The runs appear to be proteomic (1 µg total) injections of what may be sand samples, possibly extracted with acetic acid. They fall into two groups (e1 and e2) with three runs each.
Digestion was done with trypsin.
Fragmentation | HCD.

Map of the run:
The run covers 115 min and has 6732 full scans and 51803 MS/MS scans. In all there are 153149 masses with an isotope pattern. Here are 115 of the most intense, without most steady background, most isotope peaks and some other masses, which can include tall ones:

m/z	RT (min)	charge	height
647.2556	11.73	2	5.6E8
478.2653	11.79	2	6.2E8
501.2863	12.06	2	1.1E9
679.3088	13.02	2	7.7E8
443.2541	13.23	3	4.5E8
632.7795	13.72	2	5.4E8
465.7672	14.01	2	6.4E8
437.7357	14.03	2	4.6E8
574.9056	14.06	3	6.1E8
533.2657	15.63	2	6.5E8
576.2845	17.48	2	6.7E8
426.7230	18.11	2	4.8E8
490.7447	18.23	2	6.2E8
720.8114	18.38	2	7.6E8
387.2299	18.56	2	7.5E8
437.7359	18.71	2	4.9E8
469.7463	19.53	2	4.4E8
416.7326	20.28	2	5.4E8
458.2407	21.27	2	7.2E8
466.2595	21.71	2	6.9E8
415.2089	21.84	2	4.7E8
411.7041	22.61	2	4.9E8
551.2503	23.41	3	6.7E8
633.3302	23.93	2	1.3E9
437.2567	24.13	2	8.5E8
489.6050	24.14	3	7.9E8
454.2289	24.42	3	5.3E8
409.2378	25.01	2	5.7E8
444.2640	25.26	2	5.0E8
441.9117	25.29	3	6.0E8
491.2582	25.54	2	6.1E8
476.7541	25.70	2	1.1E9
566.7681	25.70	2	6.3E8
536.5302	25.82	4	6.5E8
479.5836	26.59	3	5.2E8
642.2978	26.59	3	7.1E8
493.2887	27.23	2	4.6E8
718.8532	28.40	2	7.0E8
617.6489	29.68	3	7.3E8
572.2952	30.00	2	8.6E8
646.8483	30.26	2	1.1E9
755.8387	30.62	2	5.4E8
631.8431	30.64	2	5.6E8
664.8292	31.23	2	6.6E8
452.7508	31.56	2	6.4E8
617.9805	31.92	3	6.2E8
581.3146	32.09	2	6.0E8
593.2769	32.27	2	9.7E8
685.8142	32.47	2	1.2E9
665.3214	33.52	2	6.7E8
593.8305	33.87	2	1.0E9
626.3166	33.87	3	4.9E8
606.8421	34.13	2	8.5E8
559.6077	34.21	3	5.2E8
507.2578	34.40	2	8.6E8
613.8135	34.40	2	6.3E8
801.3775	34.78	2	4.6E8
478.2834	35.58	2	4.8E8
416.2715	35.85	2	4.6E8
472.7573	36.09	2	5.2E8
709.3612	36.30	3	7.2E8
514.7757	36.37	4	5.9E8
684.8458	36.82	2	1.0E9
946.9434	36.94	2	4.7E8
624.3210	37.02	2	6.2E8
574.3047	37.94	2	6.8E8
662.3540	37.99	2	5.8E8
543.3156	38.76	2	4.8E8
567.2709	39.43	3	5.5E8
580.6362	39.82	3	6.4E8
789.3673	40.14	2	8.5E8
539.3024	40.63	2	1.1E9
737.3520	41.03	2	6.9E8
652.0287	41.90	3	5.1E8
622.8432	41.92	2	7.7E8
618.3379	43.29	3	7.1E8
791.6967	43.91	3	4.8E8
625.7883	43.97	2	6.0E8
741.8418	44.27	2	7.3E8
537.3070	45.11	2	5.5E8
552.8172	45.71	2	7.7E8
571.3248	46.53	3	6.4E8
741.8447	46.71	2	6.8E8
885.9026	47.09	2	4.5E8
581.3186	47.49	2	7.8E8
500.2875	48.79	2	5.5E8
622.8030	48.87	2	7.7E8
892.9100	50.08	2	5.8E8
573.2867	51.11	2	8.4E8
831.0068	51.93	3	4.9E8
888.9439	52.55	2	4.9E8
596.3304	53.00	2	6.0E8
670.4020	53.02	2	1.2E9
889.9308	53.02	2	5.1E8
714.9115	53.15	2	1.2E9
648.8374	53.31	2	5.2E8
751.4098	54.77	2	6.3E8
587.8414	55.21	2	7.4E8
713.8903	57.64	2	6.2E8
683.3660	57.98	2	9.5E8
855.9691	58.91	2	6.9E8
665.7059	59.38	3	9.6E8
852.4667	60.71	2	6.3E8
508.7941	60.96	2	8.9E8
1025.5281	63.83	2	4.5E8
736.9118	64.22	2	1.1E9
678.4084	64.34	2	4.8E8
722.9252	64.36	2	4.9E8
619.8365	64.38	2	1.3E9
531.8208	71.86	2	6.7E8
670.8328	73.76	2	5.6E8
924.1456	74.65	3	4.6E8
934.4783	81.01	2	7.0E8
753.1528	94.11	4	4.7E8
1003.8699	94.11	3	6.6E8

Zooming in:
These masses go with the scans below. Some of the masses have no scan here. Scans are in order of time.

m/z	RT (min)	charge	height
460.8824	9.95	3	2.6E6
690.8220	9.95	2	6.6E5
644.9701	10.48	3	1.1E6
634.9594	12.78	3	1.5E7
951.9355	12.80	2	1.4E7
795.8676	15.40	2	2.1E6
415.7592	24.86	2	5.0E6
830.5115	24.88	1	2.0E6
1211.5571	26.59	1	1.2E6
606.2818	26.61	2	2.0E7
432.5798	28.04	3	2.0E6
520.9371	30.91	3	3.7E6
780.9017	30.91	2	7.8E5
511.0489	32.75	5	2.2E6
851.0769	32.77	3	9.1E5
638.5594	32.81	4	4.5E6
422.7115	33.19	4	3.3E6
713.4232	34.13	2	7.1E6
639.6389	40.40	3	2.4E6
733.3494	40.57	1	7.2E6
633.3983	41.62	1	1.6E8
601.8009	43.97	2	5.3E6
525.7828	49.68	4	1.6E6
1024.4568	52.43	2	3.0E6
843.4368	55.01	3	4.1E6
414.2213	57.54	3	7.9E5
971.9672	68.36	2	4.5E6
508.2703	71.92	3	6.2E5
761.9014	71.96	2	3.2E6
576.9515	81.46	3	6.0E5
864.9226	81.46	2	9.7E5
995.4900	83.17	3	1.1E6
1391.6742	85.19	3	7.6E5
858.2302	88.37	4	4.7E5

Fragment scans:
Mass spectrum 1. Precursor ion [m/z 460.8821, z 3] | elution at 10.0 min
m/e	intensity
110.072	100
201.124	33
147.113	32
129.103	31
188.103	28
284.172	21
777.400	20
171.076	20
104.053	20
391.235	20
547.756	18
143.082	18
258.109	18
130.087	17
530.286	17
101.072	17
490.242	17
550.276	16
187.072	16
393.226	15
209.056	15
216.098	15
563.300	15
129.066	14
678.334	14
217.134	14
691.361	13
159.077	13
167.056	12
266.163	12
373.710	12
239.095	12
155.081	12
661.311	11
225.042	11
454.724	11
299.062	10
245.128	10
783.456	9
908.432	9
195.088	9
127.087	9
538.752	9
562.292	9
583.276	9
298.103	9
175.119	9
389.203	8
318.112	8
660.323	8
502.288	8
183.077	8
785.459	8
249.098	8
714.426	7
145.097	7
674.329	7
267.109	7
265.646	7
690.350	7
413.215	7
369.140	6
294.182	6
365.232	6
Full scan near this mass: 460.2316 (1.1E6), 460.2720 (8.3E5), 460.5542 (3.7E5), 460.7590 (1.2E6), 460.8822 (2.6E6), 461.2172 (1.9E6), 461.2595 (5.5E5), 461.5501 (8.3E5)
Peak annotations: y1 +K at 147.113, y2 +H at 284.172, y3 +E at 413.215, y4 +H at 550.276, y5 +Q at 678.334, y6 +V at 777.400, y6^2 at 389.203, y7 +M at 908.432, y7^2 at 454.724, y8^2 +A at 490.242, y9^2 +D at 547.756, y10^2 +A at 583.276, b2 +NT at 216.098, y1-H2O at 129.103, y1-NH3 at 130.087, y2-H2O at 266.163, y5-H2O at 660.323, y5-NH3 at 661.311, y9-H2O^2 at 538.752, a2 at 188.103, int(AD-CO) at 159.077, int(AD) at 187.072, int(HE-H2O) at 249.098, int(ADA) at 258.109, int(HE) at 267.109, int(DAM) at 318.112, Q immonium at 101.072, M immonium at 104.053, H immonium at 110.072
Peptide call: NTADAMVQHEHK
Conf.: secure

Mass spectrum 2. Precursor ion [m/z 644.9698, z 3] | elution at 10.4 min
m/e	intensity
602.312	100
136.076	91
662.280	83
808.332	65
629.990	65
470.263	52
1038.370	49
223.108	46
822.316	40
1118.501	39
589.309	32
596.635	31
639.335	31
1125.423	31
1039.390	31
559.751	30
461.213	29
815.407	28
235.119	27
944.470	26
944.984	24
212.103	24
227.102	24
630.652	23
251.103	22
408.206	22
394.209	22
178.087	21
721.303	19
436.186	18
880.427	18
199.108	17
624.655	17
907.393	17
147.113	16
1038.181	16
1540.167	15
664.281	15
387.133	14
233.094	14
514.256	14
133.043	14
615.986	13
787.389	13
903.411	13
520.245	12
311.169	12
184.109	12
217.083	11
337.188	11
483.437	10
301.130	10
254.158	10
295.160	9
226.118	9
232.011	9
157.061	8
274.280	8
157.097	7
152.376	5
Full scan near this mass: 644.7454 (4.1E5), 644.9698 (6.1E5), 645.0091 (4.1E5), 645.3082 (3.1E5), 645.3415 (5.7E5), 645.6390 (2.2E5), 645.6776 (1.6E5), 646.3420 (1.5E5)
Peak annotations: y1 +K at 147.113, y6 at 664.281, y7 +G at 721.303, y8 +S at 808.332, y9 +V at 907.393, y11 +PN at 1118.501, y11^2 at 559.751, b5 at 589.309, b5^2 at 295.160, b7 +PE at 815.407, b7^2 at 408.206, b3-H2O at 337.188, int(PNV) at 311.169, int(PEPH) at 461.213
Peptide call: KPEPHPEPNVSGGSEEDK
Conf.: probable
Likely co-fragmented peptide: YSSEC(cam)PEC(cam)EK [z=2] - b2 at 251.103, y3 at 436.186, y5 at 662.280, y6 at 822.316, y9 at 1125.423

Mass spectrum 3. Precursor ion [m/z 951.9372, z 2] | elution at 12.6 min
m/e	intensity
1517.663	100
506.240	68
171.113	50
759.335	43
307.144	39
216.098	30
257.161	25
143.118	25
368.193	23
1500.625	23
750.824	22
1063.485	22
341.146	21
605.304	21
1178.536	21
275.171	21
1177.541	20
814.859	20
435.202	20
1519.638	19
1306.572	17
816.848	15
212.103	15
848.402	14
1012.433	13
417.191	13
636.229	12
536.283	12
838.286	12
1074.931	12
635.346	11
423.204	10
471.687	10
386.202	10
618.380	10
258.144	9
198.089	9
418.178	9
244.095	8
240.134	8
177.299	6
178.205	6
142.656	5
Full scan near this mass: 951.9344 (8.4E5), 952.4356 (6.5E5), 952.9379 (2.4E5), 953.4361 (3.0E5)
Peak annotations: y2 +C(cam)K at 307.144, y3 +Q at 435.202, y4 +A at 506.240, y5 +V at 605.304, y7 +NE at 848.402, y9 +SQ at 1063.485, y10 +N at 1177.541, y11 +E at 1306.572, y13 +PN at 1517.663, y13^2 at 759.335, b2 +VA at 171.113, b3 +S at 258.144, b4 +Q at 386.202, y3-H2O at 417.191, y3-NH3 at 418.178, y13-NH3 at 1500.625, y13-NH3^2 at 750.824, y14-NH3^2 at 814.859, b3-H2O at 240.134, b4-H2O at 368.193, a2 at 143.118, int(SQ-H2O) at 198.089, int(PN) at 212.103, int(SQ) at 216.098, int(NE) at 244.095, int(PNE) at 341.146, y10+i at 1178.536
Peptide call: VASQPNENSQNEVAQC(cam)K
Conf.: secure

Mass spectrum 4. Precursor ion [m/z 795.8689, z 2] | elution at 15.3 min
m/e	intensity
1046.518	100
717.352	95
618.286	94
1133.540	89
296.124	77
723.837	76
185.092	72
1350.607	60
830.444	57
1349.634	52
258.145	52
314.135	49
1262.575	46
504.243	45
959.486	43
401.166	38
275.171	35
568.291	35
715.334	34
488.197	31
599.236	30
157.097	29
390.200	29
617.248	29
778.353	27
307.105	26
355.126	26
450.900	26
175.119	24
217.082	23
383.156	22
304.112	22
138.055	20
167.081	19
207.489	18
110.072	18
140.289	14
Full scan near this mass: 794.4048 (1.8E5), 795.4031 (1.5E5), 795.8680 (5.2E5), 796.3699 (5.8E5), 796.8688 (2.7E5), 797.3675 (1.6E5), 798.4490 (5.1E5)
Peak annotations: y2 +QK at 275.171, y3 +D at 390.200, y4 +N at 504.243, y5 +N at 618.286, y6 +V at 717.352, y7 +I at 830.444, y8 +E at 959.486, y9 +S at 1046.518, y10 +S at 1133.540, y11 +E at 1262.575, y12 +S at 1349.634, y13^2 +P at 723.837, y2-NH3 at 258.145, y13-NH3^2 at 715.334, int(SP-CO) at 157.097, int(SP-H2O) at 167.081, int(SP) at 185.092, int(SE) at 217.082, int(PSE-H2O) at 296.124, int(SES) at 304.112, int(PSE) at 314.135, int(SPSE) at 401.166, int(PSESS) at 488.197, int(PSESSE) at 617.248
Peptide call: GSPSESSEIVNNDQK
Conf.: secure

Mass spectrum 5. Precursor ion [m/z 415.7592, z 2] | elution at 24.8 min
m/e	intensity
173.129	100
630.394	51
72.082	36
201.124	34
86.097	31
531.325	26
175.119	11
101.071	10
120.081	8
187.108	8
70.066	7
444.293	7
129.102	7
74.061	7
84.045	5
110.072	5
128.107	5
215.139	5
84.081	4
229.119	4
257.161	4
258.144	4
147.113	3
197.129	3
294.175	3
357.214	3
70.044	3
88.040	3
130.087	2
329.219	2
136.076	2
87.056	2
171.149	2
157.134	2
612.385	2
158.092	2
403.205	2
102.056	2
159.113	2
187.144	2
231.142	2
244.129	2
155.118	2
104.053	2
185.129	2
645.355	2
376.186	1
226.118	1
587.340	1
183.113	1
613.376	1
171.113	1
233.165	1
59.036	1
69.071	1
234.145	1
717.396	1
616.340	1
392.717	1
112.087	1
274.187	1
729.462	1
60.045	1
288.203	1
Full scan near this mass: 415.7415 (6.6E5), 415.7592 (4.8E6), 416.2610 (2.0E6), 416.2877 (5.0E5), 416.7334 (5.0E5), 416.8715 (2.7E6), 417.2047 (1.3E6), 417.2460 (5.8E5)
Peak annotations: y1 +R at 175.119, y2 +V at 274.187, y4 +GL at 444.293, y5 +S at 531.325, y6 +V at 630.394, y7 +V at 729.462, b2 +TV at 201.124, y1-NH3 at 158.092, y2-NH3 at 257.161, y6-H2O at 612.385, b2-H2O at 183.113, a1 at 74.061, a2 at 173.129, int(VS-CO) at 159.113, int(GL) at 171.113, int(VS) at 187.108, int(VSG-H2O) at 226.118, int(VSG) at 244.129, int(SGL) at 258.144, int(VSGL) at 357.214, S immonium at 60.045, V immonium at 72.082, L/I immonium at 86.097, R-NH3 immonium at 112.087
Peptide call: TVVSGLVR
Conf.: secure

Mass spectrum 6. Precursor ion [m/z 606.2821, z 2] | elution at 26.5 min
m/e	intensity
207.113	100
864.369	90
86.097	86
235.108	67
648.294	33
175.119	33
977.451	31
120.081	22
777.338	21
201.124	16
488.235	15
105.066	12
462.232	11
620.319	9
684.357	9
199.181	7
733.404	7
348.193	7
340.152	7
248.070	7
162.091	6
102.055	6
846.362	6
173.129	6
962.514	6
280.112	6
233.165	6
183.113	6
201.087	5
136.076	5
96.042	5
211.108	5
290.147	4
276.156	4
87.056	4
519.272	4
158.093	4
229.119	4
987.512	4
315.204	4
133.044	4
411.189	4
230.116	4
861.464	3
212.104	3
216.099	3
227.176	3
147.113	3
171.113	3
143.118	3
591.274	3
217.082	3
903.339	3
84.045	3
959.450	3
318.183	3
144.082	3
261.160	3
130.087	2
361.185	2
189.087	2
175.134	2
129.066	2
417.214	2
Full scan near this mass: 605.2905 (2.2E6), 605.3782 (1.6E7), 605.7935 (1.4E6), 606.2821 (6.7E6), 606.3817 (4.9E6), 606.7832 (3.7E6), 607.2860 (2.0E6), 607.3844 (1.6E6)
Peak annotations: y1 +R at 175.119, y2 +D at 290.147, y3 +A at 361.185, y4 +T at 462.232, y5 +E at 591.274, y6 +G at 648.294, y7 +E at 777.338, y8 +S at 864.369, y9 +I at 977.451, b2 +SF at 235.108, b3 +I at 348.193, y1-NH3 at 158.093, y8-H2O at 846.362, y9-H2O at 959.450, b4-H2O at 417.214, a2 at 207.113, int(IS-CO) at 173.129, int(IS-H2O) at 183.113, int(SE-CO) at 189.087, int(IS) at 201.124, int(SE) at 217.082, int(FI-CO) at 233.165, int(FI) at 261.160, E-H2O immonium at 84.045, L/I immonium at 86.097, E immonium at 102.055, F immonium at 120.081
Peptide call: SFISEGETADR
Conf.: secure

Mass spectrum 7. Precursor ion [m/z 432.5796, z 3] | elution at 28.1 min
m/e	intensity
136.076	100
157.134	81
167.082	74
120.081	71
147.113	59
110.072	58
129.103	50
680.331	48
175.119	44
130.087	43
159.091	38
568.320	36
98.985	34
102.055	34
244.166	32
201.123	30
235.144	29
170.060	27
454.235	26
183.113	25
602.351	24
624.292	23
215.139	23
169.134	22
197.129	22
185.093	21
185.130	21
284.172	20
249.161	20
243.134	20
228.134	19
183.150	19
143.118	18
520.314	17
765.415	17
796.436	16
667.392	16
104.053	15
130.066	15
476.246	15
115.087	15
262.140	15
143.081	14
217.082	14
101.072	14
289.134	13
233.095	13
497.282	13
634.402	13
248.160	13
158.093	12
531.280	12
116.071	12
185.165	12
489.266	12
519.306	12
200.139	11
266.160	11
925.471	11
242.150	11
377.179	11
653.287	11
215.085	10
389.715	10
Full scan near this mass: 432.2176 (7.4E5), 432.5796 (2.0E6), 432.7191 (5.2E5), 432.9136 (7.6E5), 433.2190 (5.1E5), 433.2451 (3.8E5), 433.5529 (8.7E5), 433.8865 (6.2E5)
Peak annotations: y1 +K at 147.113, b2 +QV at 228.134, b4^2 +FR at 266.160, b5 +A at 602.351, b6 +Y at 765.415, y1-H2O at 129.103, y1-NH3 at 130.087, a1 at 101.072, a2 at 200.139, F immonium at 120.081, Y immonium at 136.076
Peptide call: QVFRAYDRLK
Conf.: uncertain

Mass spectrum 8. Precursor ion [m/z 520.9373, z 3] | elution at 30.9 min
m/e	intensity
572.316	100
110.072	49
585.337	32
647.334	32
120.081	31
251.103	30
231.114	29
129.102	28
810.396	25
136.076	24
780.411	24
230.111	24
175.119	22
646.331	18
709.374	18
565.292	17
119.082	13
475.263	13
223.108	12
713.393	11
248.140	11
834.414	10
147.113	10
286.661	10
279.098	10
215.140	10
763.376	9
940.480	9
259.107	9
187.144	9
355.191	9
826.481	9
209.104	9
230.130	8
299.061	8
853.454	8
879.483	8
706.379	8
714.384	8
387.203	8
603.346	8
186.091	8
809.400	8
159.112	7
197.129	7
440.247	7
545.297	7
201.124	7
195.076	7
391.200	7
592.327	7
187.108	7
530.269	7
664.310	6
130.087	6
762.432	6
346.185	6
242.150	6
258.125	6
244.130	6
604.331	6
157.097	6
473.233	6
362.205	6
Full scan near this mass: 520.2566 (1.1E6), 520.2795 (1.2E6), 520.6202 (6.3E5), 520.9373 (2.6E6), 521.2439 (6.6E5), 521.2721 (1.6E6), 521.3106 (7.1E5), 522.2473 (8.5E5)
Peak annotations: y1 +R at 175.119, y5 at 475.263, y6 +P at 572.316, y6^2 at 286.661, y7 +H at 709.374, y7^2 at 355.191, y8 +A at 780.411, y9 +V at 879.483, y9^2 at 440.247, y11^2 +SY at 565.292, y7-H2O^2 at 346.185, b2-H2O at 258.125, b2-NH3 at 259.107, b6-H2O at 664.310, b7-H2O at 763.376, b8-H2O at 834.414, a2 at 248.140, int(GV-CO) at 129.102, int(GV) at 157.097, int(VS-CO) at 159.112, int(VS) at 187.108, int(AH) at 209.104, int(SY-CO) at 223.108, int(GVS) at 244.130, int(SY) at 251.103, int(FGVS) at 391.200, H immonium at 110.072, F immonium at 120.081, Y immonium at 136.076
Peptide call: QFGVSYVAHPGGSVR
Conf.: secure

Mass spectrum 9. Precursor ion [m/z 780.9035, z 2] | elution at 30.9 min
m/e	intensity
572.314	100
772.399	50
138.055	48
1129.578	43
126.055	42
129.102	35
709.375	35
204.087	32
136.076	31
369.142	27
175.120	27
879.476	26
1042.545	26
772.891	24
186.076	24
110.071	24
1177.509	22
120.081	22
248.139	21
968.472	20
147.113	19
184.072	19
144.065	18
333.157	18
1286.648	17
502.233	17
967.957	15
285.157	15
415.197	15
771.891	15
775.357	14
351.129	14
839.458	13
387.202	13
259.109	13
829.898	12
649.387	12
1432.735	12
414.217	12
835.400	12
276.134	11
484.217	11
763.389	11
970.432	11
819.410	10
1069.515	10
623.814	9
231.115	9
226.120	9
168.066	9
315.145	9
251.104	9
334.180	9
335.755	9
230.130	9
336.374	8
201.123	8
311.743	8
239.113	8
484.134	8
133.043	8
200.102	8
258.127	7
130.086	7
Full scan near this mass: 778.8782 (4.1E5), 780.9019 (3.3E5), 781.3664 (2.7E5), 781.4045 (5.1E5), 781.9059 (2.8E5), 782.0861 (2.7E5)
The same neutral mass as scan 8, at another charge and at about the same time. Shared peaks include scan 8's y1, y6, y7 and y9.
Peak annotations: y1 +R at 175.120, y6 at 572.314, y7 +H at 709.375, y9 +VA at 879.476, y10 +Y at 1042.545, y11 +S at 1129.578, y14 +FGV at 1432.735, b2 +QF at 276.134, b3 +G at 333.157, b2-H2O at 258.127, b2-NH3 at 259.109, b3-H2O at 315.145, b4-H2O at 414.217, b4-NH3 at 415.197, b5-NH3 at 502.233, b8-NH3 at 835.400, b10-NH3 at 1069.515, a2 at 248.139, precursor-H2O^2 at 771.891, int(SY) at 251.104, H immonium at 110.071, F immonium at 120.081, Y immonium at 136.076
Peptide call: QFGVSYVAHPGGSVR
Conf.: secure

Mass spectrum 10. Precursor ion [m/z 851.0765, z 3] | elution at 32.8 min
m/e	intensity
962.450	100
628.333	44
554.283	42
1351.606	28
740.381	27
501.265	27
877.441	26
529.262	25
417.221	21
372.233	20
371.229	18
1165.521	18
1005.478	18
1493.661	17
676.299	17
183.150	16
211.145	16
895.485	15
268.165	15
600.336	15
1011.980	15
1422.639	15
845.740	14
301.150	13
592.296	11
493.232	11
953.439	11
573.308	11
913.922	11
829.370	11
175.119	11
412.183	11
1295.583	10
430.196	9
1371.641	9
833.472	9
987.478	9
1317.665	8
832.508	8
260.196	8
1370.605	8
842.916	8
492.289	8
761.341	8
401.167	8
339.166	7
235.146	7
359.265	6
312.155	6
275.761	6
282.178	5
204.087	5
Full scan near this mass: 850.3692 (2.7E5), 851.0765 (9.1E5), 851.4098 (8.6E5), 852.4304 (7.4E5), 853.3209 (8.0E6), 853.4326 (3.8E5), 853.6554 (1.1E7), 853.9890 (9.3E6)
Peak annotations: y1 +R at 175.119, y4 +GAN at 417.221, y5 +H at 554.283, y7 +SV at 740.381, y8 +H at 877.441, y11 +C(cam)GA at 1165.521, y13 +GE at 1351.606, y13^2 at 676.299, y14 +A at 1422.639, y15 +A at 1493.661, y18^2 +GLY at 913.922, y19^2 +P at 962.450, y20^2 +V at 1011.980, b3 +KGD at 301.150, b4 +E at 430.196, b5 +V at 529.262, b6 +V at 628.333, b9 +PGL at 895.485, y10-H2O at 987.478, y19-H2O^2 at 953.439, b4-H2O at 412.183, b12-NH3^2 at 592.296, b17-NH3^2 at 829.370, a5 at 501.265, a6 at 600.336, int(PGL) at 268.165, int(GDEV) at 401.167, int(PGLYAA) at 573.308
Peptide call: KGDEVVPGLYAAGEC(cam)GAHSVHGANR
Conf.: secure

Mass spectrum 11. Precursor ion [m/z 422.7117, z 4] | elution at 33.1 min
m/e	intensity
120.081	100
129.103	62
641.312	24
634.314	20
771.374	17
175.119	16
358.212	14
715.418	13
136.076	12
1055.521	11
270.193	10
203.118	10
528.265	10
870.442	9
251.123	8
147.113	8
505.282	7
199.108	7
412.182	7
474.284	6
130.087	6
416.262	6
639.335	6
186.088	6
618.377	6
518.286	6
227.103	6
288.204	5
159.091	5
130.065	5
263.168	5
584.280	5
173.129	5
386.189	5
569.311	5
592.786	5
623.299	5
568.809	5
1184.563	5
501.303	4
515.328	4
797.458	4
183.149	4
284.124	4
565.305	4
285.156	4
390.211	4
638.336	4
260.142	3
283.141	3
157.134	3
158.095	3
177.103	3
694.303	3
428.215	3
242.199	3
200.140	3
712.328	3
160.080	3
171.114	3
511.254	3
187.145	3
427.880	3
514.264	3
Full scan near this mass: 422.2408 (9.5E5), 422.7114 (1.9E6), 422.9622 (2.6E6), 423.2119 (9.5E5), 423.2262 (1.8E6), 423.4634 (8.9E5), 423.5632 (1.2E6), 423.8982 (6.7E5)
Peak annotations: y1 +R at 175.119, y2 +I at 288.204, y3 +W at 474.284, y4 +C(cam) at 634.314, y5 +H at 771.374, y5^2 at 386.189, y6 +V at 870.442, y8 +GQ at 1055.521, y8^2 at 528.265, y9 +E at 1184.563, y9^2 at 592.786, y10^2 +P at 641.312, y10^3 at 427.880, y1-NH3 at 158.095, y2-H2O at 270.193, a2 at 251.123, int(GQ) at 186.088, int(PE-CO) at 199.108, int(PE) at 227.103, int(MK) at 260.142, int(PEG) at 284.124, int(GQV) at 285.156, int(PEGQ) at 412.182, int(PEGQV) at 511.254, F immonium at 120.081, W immonium at 159.091, y10^3+i at 428.215
Peptide call: FMKPEGQVHC(cam)WIR
Conf.: secure

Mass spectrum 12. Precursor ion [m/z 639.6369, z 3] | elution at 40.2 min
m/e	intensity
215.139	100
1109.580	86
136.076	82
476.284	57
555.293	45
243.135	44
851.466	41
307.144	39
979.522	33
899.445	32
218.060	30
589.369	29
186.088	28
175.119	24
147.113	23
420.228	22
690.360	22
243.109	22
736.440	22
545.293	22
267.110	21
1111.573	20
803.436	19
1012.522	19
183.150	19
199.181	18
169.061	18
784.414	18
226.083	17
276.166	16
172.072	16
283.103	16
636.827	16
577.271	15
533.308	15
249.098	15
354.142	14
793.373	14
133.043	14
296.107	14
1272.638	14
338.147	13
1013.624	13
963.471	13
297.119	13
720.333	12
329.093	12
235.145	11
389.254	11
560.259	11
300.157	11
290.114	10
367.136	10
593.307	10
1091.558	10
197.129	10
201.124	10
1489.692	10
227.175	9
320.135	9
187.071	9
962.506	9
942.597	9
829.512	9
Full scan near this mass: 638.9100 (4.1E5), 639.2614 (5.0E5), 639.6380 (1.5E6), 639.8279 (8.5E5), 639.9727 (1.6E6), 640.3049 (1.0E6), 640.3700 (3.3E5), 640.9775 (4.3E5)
Peak annotations: y1 +K at 147.113, y2 +C(cam) at 307.144, y3 +L at 420.228, y4 +L at 533.308, y6 +NH at 784.414, y7 +D at 899.445, y8 +I at 1012.522, y9 +P at 1109.580, y9^2 at 555.293, y10 +Y at 1272.638, y10^2 at 636.827, y12 +GC(cam) at 1489.692, b2 +LE at 243.135, b3 +G at 300.157, y2-NH3 at 290.114, y9-H2O at 1091.558, a2 at 215.139, int(EG-H2O) at 169.061, int(GQ) at 186.088, int(EG) at 187.071, int(LL-CO) at 199.181, int(GC(cam)) at 218.060, int(LL) at 227.175, int(GQG) at 243.109, int(DNH) at 367.136, int(PIDNH) at 577.271, int(PIDNHL) at 690.360, C(cam) immonium at 133.043, Y immonium at 136.076
Peptide call: LEGQGC(cam)YPIDNHLLC(cam)K
Conf.: secure

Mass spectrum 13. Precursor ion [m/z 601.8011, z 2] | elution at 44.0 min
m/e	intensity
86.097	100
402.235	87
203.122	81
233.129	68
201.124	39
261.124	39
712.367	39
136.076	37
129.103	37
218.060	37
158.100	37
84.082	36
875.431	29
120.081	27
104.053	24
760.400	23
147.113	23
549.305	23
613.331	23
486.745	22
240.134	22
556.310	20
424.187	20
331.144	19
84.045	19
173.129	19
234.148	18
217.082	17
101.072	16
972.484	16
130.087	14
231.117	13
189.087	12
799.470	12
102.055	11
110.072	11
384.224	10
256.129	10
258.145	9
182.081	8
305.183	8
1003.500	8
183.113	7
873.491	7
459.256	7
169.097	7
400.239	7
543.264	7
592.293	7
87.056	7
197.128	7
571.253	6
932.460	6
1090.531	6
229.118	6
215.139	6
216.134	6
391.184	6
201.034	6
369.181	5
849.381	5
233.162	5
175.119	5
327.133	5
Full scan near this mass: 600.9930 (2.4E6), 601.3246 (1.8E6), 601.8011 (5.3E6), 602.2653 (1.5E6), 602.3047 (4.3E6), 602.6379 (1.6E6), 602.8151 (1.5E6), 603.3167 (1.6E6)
Peak annotations: y1 +K at 147.113, y2 +S at 234.148, y3 +A at 305.183, y4 +P at 402.235, y5 +F at 549.305, y6 +Y at 712.367, y7 +Y at 875.431, y8 +P at 972.484, y8^2 at 486.745, b2 +MV at 231.117, y1-H2O at 129.103, y1-NH3 at 130.087, y2-H2O at 216.134, y4-H2O at 384.224, a2 at 203.122, int(PAS) at 256.129, int(PYY) at 424.187, int(PYYF) at 571.253, K-NH3 immonium at 84.082, M immonium at 104.053, F immonium at 120.081, Y immonium at 136.076
Peptide call: MVPYYFPASK
Conf.: secure

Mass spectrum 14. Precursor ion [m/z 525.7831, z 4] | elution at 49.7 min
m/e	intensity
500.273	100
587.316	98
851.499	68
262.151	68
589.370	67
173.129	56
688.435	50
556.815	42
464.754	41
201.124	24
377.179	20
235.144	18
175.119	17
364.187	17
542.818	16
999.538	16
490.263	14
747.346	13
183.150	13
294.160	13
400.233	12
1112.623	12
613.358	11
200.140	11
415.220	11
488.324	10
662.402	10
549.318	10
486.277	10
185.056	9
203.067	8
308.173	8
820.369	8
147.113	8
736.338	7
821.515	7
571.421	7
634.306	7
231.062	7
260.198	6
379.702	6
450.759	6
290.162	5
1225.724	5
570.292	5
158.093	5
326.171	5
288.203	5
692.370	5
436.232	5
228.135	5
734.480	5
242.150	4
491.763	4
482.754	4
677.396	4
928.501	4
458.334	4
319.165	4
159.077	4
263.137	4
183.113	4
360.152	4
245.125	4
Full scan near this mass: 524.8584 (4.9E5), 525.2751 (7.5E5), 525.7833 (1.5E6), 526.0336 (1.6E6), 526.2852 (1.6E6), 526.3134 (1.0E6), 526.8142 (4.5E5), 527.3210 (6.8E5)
Peak annotations: y1 +R at 175.119, y2 +S at 262.151, y3 +D at 377.179, y4 +I at 490.263, y5 +P at 587.316, y5^2 at 294.160, y6 +C(cam) at 747.346, b3 +GLH at 308.173, b4 +Q at 436.232, b5 +L at 549.318, b6 +I at 662.402, b7^2 +H at 400.233, b8 +E at 928.501, b8^2 at 464.754, b9 +A at 999.538, b9^2 at 500.273, b10 +I at 1112.623, b10^2 at 556.815, b11^2 +L at 613.358, y1-NH3 at 158.093, y2-NH3 at 245.125, y3-NH3 at 360.152, y5-NH3 at 570.292, b3-H2O at 290.162, b9-NH3^2 at 491.763, int(DS-H2O) at 185.056, int(DS) at 203.067, int(QL) at 242.150, int(PID) at 326.171
Peptide call: GLHQLIHEAILQC(cam)PIDSR
Conf.: secure
Likely co-fragmented peptide: SLYVTSLIR [z=2] - b2 at 201.124, y2 at 288.203, b3 at 364.187, y4 at 488.324, y5 at 589.370, y6 at 688.435, y7 at 851.499

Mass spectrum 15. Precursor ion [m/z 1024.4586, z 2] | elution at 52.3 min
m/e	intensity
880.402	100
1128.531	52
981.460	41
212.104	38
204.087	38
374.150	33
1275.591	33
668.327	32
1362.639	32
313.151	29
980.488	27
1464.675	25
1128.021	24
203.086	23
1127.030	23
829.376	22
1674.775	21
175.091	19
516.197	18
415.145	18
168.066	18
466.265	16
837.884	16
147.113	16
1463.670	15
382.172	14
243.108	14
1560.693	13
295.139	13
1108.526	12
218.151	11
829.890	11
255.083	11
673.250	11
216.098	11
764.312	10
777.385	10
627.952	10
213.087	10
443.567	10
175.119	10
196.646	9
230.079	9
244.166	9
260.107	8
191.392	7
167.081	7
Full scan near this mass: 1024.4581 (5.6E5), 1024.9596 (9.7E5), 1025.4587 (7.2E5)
Peak annotations: y1 +K at 147.113, y2 +A at 218.151, y4 +TF at 466.265, y6 +SD at 668.327, y8 +PD at 880.402, y9 +T at 981.460, y10 +F at 1128.531, y11 +F at 1275.591, y12 +S at 1362.639, y13 +T at 1463.670, y15 +PN at 1674.775, y15^2 at 837.884, b2 +MA at 203.086, b3 +G at 260.107, b4 +N at 374.150, y14-NH3 at 1560.693, y15-NH3^2 at 829.376, a2 at 175.091, int(NP) at 212.104, int(PD) at 213.087, int(NT) at 216.098, int(AGN) at 243.108, int(PNT-H2O) at 295.139, int(PNT) at 313.151, int(PDSD) at 415.145, int(PDSDT) at 516.197, y13+i at 1464.675
Peptide call: MAGNPNTSFFTPDSDTFAK
Conf.: secure

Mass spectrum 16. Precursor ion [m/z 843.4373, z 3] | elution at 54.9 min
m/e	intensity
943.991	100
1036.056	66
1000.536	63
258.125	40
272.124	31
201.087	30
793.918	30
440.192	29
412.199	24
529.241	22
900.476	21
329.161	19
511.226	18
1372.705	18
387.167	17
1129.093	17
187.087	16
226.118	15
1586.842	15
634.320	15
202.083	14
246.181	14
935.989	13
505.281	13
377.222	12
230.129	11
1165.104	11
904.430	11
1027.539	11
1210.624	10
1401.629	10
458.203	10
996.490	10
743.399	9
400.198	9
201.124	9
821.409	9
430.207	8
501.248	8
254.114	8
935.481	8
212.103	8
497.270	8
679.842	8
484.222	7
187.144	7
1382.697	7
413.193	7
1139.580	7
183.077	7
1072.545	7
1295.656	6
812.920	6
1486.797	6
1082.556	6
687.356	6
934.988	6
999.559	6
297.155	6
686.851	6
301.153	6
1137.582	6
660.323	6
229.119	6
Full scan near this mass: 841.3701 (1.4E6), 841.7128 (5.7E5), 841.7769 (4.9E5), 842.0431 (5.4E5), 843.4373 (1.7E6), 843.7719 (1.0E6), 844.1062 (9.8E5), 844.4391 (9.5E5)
Peak annotations: y2 +VK at 246.181, y3 +M at 377.222, y4 +Q at 505.281, y5 +E at 634.320, y9 at 1072.545, y12 +SGR at 1372.705, y12^2 at 686.851, y13^2 +I at 743.399, y14 +T at 1586.842, y14^2 at 793.918, y16^2 +NV at 900.476, y17^2 +S at 943.991, y18^2 +I at 1000.536, y19^2 +A at 1036.056, y20^2 +W at 1129.093, b2 +EA at 201.087, b3 +A at 272.124, b4 +W at 458.203, b5 +A at 529.241, y17-H2O^2 at 934.988, y17-NH3^2 at 935.481, y19-NH3^2 at 1027.539, b2-H2O at 183.077, b3-H2O at 254.114, b4-H2O at 440.192, b5-H2O at 511.226, b11-NH3 at 1139.580, a4 at 430.207, a5 at 501.248, int(IS) at 201.124, int(SN) at 202.083, int(PN) at 212.103, int(VE) at 229.119, int(AW-CO) at 230.129, int(AW) at 258.125, int(SNV) at 301.153, int(AAW) at 329.161, int(AAWA) at 400.198, y12^2+i at 687.356, y17-NH3^2+i at 935.989
Peptide call: EAAWAISNVTISGRPNQVEQMVK
Conf.: secure

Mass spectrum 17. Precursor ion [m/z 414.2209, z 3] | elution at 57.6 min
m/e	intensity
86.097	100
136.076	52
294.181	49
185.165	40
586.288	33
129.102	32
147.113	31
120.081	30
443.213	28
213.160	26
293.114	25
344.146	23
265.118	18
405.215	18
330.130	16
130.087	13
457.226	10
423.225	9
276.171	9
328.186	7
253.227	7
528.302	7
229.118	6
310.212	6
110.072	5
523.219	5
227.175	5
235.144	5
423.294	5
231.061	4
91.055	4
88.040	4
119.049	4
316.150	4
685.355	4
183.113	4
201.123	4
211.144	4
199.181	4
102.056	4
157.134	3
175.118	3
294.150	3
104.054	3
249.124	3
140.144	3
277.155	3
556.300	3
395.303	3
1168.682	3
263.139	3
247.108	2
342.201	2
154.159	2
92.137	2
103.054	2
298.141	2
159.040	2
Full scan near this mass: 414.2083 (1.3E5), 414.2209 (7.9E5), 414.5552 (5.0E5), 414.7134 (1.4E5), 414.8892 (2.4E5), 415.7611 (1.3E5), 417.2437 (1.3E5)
Peak annotations: y1 +K at 147.113, y2 +F at 294.181, y3 +E at 423.225, y4 +Y at 586.288, y5 +V at 685.355, b2 +LV at 213.160, b3 +D at 328.186, b4 +D at 443.213, b5 +L at 556.300, y1-H2O at 129.102, y1-NH3 at 130.087, y2-H2O at 276.171, y2-NH3 at 277.155, y3-H2O at 405.215, a2 at 185.165, a5 at 528.302, int(DL-CO) at 201.123, int(DL) at 229.118, int(DD) at 231.061, int(VY-CO) at 235.144, int(VY) at 263.139, int(YE-CO) at 265.118, int(YE) at 293.114, int(VDD) at 330.130, int(DDL) at 344.146, L/I immonium at 86.097, D immonium at 88.040, E immonium at 102.056, F immonium at 120.081, Y immonium at 136.076
Peptide call: LVDDLVYEFK
Conf.: secure

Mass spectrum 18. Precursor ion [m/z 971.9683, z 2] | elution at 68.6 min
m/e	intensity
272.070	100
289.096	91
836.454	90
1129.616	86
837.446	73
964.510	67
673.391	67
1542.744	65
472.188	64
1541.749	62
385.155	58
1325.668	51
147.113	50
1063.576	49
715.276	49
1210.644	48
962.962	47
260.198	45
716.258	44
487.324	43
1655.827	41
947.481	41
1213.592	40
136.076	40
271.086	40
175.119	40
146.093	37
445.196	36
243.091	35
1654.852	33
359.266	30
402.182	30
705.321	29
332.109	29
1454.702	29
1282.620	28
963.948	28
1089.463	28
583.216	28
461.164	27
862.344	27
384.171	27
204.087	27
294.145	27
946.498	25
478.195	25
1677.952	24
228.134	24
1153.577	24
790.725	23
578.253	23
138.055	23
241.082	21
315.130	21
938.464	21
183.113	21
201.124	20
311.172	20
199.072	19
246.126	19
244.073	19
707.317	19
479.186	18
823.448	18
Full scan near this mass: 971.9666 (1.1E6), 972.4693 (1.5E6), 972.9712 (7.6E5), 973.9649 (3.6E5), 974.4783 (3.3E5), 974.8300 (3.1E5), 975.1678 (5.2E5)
Peak annotations: y1 +K at 147.113, y2 +L at 260.198, y3 +V at 359.266, y4 +Q at 487.324, y6 +GE at 673.391, y7 +Y at 836.454, y8 +Q at 964.510, y9 +V at 1063.576, y10 +F at 1210.644, y11 +D at 1325.668, y12 +E at 1454.702, y13 +S at 1541.749, y14 +L at 1654.852, b2 +QC(cam) at 289.096, b3 +L at 402.182, y8-H2O at 946.498, y8-NH3 at 947.481, b2-H2O at 271.086, b2-NH3 at 272.070, b3-H2O at 384.171, b3-NH3 at 385.155, b4-NH3 at 472.188, b6-H2O at 715.276, b6-NH3 at 716.258, b7-H2O at 862.344, b9-H2O at 1089.463, precursor-H2O^2 at 962.962, int(LS-H2O) at 183.113, int(LS) at 201.124, int(VQ) at 228.134, int(GEQ) at 315.130, int(SED) at 332.109, int(LSED) at 445.196, int(QYGE) at 478.195, Y immonium at 136.076, y13+i at 1542.744
Peptide call: QC(cam)LSEDFVQYGEQVLK
Conf.: secure

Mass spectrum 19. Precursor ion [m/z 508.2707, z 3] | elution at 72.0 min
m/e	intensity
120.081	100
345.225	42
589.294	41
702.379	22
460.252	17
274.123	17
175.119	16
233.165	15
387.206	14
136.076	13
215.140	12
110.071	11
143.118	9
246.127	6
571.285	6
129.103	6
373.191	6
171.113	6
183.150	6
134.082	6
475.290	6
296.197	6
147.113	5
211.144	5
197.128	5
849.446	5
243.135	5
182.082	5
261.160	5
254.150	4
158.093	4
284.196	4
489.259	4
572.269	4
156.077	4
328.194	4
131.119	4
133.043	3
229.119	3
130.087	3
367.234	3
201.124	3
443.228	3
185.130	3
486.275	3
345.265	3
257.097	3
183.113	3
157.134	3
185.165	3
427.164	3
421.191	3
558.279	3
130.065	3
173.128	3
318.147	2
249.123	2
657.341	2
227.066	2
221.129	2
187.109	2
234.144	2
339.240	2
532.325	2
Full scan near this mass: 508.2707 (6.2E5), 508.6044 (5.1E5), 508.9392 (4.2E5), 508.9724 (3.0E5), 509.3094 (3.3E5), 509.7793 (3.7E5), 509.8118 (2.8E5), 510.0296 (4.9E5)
Peak annotations: y1 +R at 175.119, y3 +GI at 345.225, y4 +D at 460.252, y5 +E at 589.294, y6 +L at 702.379, y7 +F at 849.446, b2 +LC(cam) at 274.123, b3 +L at 387.206, b4 +V at 486.275, y1-NH3 at 158.093, y3-NH3 at 328.194, y4-NH3 at 443.228, y5-H2O at 571.285, y5-NH3 at 572.269, a2 at 246.127, int(GI-CO) at 143.118, int(GI) at 171.113, int(VS) at 187.109, int(LE-CO) at 215.140, int(TF-CO) at 221.129, int(FL-CO) at 233.165, int(LE) at 243.135, int(TF) at 249.123, int(FL) at 261.160, int(C(cam)LV) at 373.191, F immonium at 120.081, C(cam) immonium at 133.043
Peptide call: LC(cam)LVSTFLEDGIR
Conf.: secure

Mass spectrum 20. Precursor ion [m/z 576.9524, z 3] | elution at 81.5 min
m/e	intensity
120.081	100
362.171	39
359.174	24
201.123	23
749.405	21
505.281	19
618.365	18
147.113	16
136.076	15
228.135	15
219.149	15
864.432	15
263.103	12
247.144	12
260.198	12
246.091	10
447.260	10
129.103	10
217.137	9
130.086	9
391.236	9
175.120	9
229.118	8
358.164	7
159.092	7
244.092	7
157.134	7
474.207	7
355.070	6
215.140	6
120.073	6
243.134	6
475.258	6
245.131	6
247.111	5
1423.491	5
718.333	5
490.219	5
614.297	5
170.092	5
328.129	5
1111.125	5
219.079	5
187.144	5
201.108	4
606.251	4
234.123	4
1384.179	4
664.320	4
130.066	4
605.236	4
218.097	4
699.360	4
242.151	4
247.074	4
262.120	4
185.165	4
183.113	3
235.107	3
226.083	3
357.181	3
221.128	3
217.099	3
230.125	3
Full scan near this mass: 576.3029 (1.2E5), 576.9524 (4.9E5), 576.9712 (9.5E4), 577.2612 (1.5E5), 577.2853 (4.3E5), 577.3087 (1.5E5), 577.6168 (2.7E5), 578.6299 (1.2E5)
Peak annotations: y1 +K at 147.113, y2 +I at 260.198, y3 +M at 391.236, y4 +N at 505.281, y5 +I at 618.365, y6 +M at 749.405, y7 +D at 864.432, b2 +VF at 247.144, b3 +D at 362.171, b4 +I at 475.258, y1-H2O at 129.103, y1-NH3 at 130.086, a2 at 219.149, a4 at 447.260, int(DI-CO) at 201.123, int(IE-CO) at 215.140, int(MI-CO) at 217.137, int(NM-CO) at 218.097, int(DM-CO) at 219.079, int(EN-H2O) at 226.083, int(IN) at 228.135, int(DI) at 229.118, int(NF-CO) at 234.123, int(FD-CO) at 235.107, int(IE) at 243.134, int(EN) at 244.092, int(MI) at 245.131, int(NM) at 246.091, int(DM) at 247.074, int(NF) at 262.120, int(FD) at 263.103, int(MIN) at 359.174, F immonium at 120.081, int(DI)+i at 230.125
Peptide call: VFDIENFDMINMIK
Conf.: secure

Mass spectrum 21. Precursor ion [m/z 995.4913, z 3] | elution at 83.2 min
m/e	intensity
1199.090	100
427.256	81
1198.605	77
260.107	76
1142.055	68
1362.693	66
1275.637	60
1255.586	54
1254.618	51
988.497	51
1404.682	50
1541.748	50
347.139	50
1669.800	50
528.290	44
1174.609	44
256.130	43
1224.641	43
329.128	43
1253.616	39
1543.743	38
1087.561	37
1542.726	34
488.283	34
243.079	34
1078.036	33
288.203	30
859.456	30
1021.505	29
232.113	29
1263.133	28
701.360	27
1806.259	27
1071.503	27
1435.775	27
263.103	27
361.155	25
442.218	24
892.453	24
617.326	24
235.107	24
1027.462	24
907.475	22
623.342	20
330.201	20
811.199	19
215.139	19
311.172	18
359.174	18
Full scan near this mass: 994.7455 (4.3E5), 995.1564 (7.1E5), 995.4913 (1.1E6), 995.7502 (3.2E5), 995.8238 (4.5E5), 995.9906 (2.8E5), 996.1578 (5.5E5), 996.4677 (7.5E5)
Peak annotations: y2 +IR at 288.203, y4 +AE at 488.283, y5 +E at 617.326, y7 +LE at 859.456, y8 +E at 988.497, y9 +V at 1087.561, y10 +S at 1174.609, y11 +T at 1275.637, y12 +E at 1404.682, y13 +H at 1541.748, y14 +Q at 1669.800, y19^2 at 1142.055, y20^2 +L at 1198.605, y23^2 +SLQ at 1362.693, b2 +VC(cam) at 260.107, b3 +S at 347.139, b6 +LQL at 701.360, y21-H2O^2 at 1253.616, b3-H2O at 329.128, b4-H2O at 442.218, a2 at 232.113, int(C(cam)SL) at 361.155
Peptide call: VC(cam)SLQLELEEIQHETSVELEEAEIR selected as M+1
Conf.: probable

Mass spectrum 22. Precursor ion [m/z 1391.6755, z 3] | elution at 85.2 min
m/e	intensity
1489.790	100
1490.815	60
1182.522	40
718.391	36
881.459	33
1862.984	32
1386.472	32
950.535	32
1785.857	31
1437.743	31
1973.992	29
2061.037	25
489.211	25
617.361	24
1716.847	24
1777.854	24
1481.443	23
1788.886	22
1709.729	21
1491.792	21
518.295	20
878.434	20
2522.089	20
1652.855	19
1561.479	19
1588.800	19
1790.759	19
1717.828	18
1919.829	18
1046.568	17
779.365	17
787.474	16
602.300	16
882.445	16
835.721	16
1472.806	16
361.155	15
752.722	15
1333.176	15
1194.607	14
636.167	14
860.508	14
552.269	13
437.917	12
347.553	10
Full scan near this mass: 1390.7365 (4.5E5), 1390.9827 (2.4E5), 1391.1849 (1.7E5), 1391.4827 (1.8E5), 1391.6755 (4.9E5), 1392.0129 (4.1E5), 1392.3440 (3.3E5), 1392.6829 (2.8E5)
Peak annotations: nothing assigned
Peptide call: no reliable match

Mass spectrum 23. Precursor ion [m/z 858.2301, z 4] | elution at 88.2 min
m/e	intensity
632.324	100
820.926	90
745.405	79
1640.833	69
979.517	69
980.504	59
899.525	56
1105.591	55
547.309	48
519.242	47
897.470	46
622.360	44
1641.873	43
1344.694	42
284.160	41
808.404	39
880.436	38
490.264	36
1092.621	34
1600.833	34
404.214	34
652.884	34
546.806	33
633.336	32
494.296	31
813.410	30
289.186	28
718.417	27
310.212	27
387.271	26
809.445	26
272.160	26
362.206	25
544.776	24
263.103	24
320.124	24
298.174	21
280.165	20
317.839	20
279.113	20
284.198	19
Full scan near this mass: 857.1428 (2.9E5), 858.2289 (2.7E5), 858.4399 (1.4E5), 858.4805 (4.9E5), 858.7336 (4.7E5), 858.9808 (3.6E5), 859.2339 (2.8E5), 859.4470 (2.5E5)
Peak annotations: y3 +AAK at 289.186, y4 +D at 404.214, y5 +D at 519.242, y6 +L at 632.324, y7 +I at 745.405, y15 at 1640.833, y15^2 at 820.926, b3 +VLP at 310.212, y3-NH3 at 272.160, y30-NH3^2 at 1600.833, int(SPL-H2O) at 280.165, int(PVS) at 284.160, int(SPL) at 298.174, int(PVSPL) at 494.296
Peptide call: VLPVSPLQTQQILSALTPTVNENQLILDDAAK
Conf.: uncertain

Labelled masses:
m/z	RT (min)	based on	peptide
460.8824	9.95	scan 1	NTADAMVQHEHK
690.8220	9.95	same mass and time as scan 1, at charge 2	NTADAMVQHEHK
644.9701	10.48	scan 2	KPEPHPEPNVSGGSEEDK
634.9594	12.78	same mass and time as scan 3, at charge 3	VASQPNENSQNEVAQC(cam)K
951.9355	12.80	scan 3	VASQPNENSQNEVAQC(cam)K
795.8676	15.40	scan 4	GSPSESSEIVNNDQK
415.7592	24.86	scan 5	TVVSGLVR
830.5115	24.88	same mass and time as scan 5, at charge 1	TVVSGLVR
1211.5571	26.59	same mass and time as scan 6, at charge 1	SFISEGETADR
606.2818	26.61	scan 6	SFISEGETADR
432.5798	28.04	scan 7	QVFRAYDRLK (only a guess)
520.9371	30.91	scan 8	QFGVSYVAHPGGSVR
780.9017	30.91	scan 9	QFGVSYVAHPGGSVR
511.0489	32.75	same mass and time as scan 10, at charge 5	KGDEVVPGLYAAGEC(cam)GAHSVHGANR
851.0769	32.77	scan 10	KGDEVVPGLYAAGEC(cam)GAHSVHGANR
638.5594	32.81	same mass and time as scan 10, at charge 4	KGDEVVPGLYAAGEC(cam)GAHSVHGANR
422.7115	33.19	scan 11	FMKPEGQVHC(cam)WIR
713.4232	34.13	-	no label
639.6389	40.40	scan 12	LEGQGC(cam)YPIDNHLLC(cam)K
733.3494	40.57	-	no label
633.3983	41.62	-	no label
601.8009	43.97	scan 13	MVPYYFPASK
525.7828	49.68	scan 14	GLHQLIHEAILQC(cam)PIDSR
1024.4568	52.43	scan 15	MAGNPNTSFFTPDSDTFAK
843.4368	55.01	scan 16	EAAWAISNVTISGRPNQVEQMVK
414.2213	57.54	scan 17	LVDDLVYEFK
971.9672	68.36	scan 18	QC(cam)LSEDFVQYGEQVLK
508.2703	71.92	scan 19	LC(cam)LVSTFLEDGIR
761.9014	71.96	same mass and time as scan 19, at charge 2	LC(cam)LVSTFLEDGIR
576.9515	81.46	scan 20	VFDIENFDMINMIK
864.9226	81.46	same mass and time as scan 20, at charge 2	VFDIENFDMINMIK
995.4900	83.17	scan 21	VC(cam)SLQLELEEIQHETSVELEEAEIR selected as M+1
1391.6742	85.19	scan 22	no label
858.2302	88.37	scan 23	VLPVSPLQTQQILSALTPTVNENQLILDDAAK (uncertain)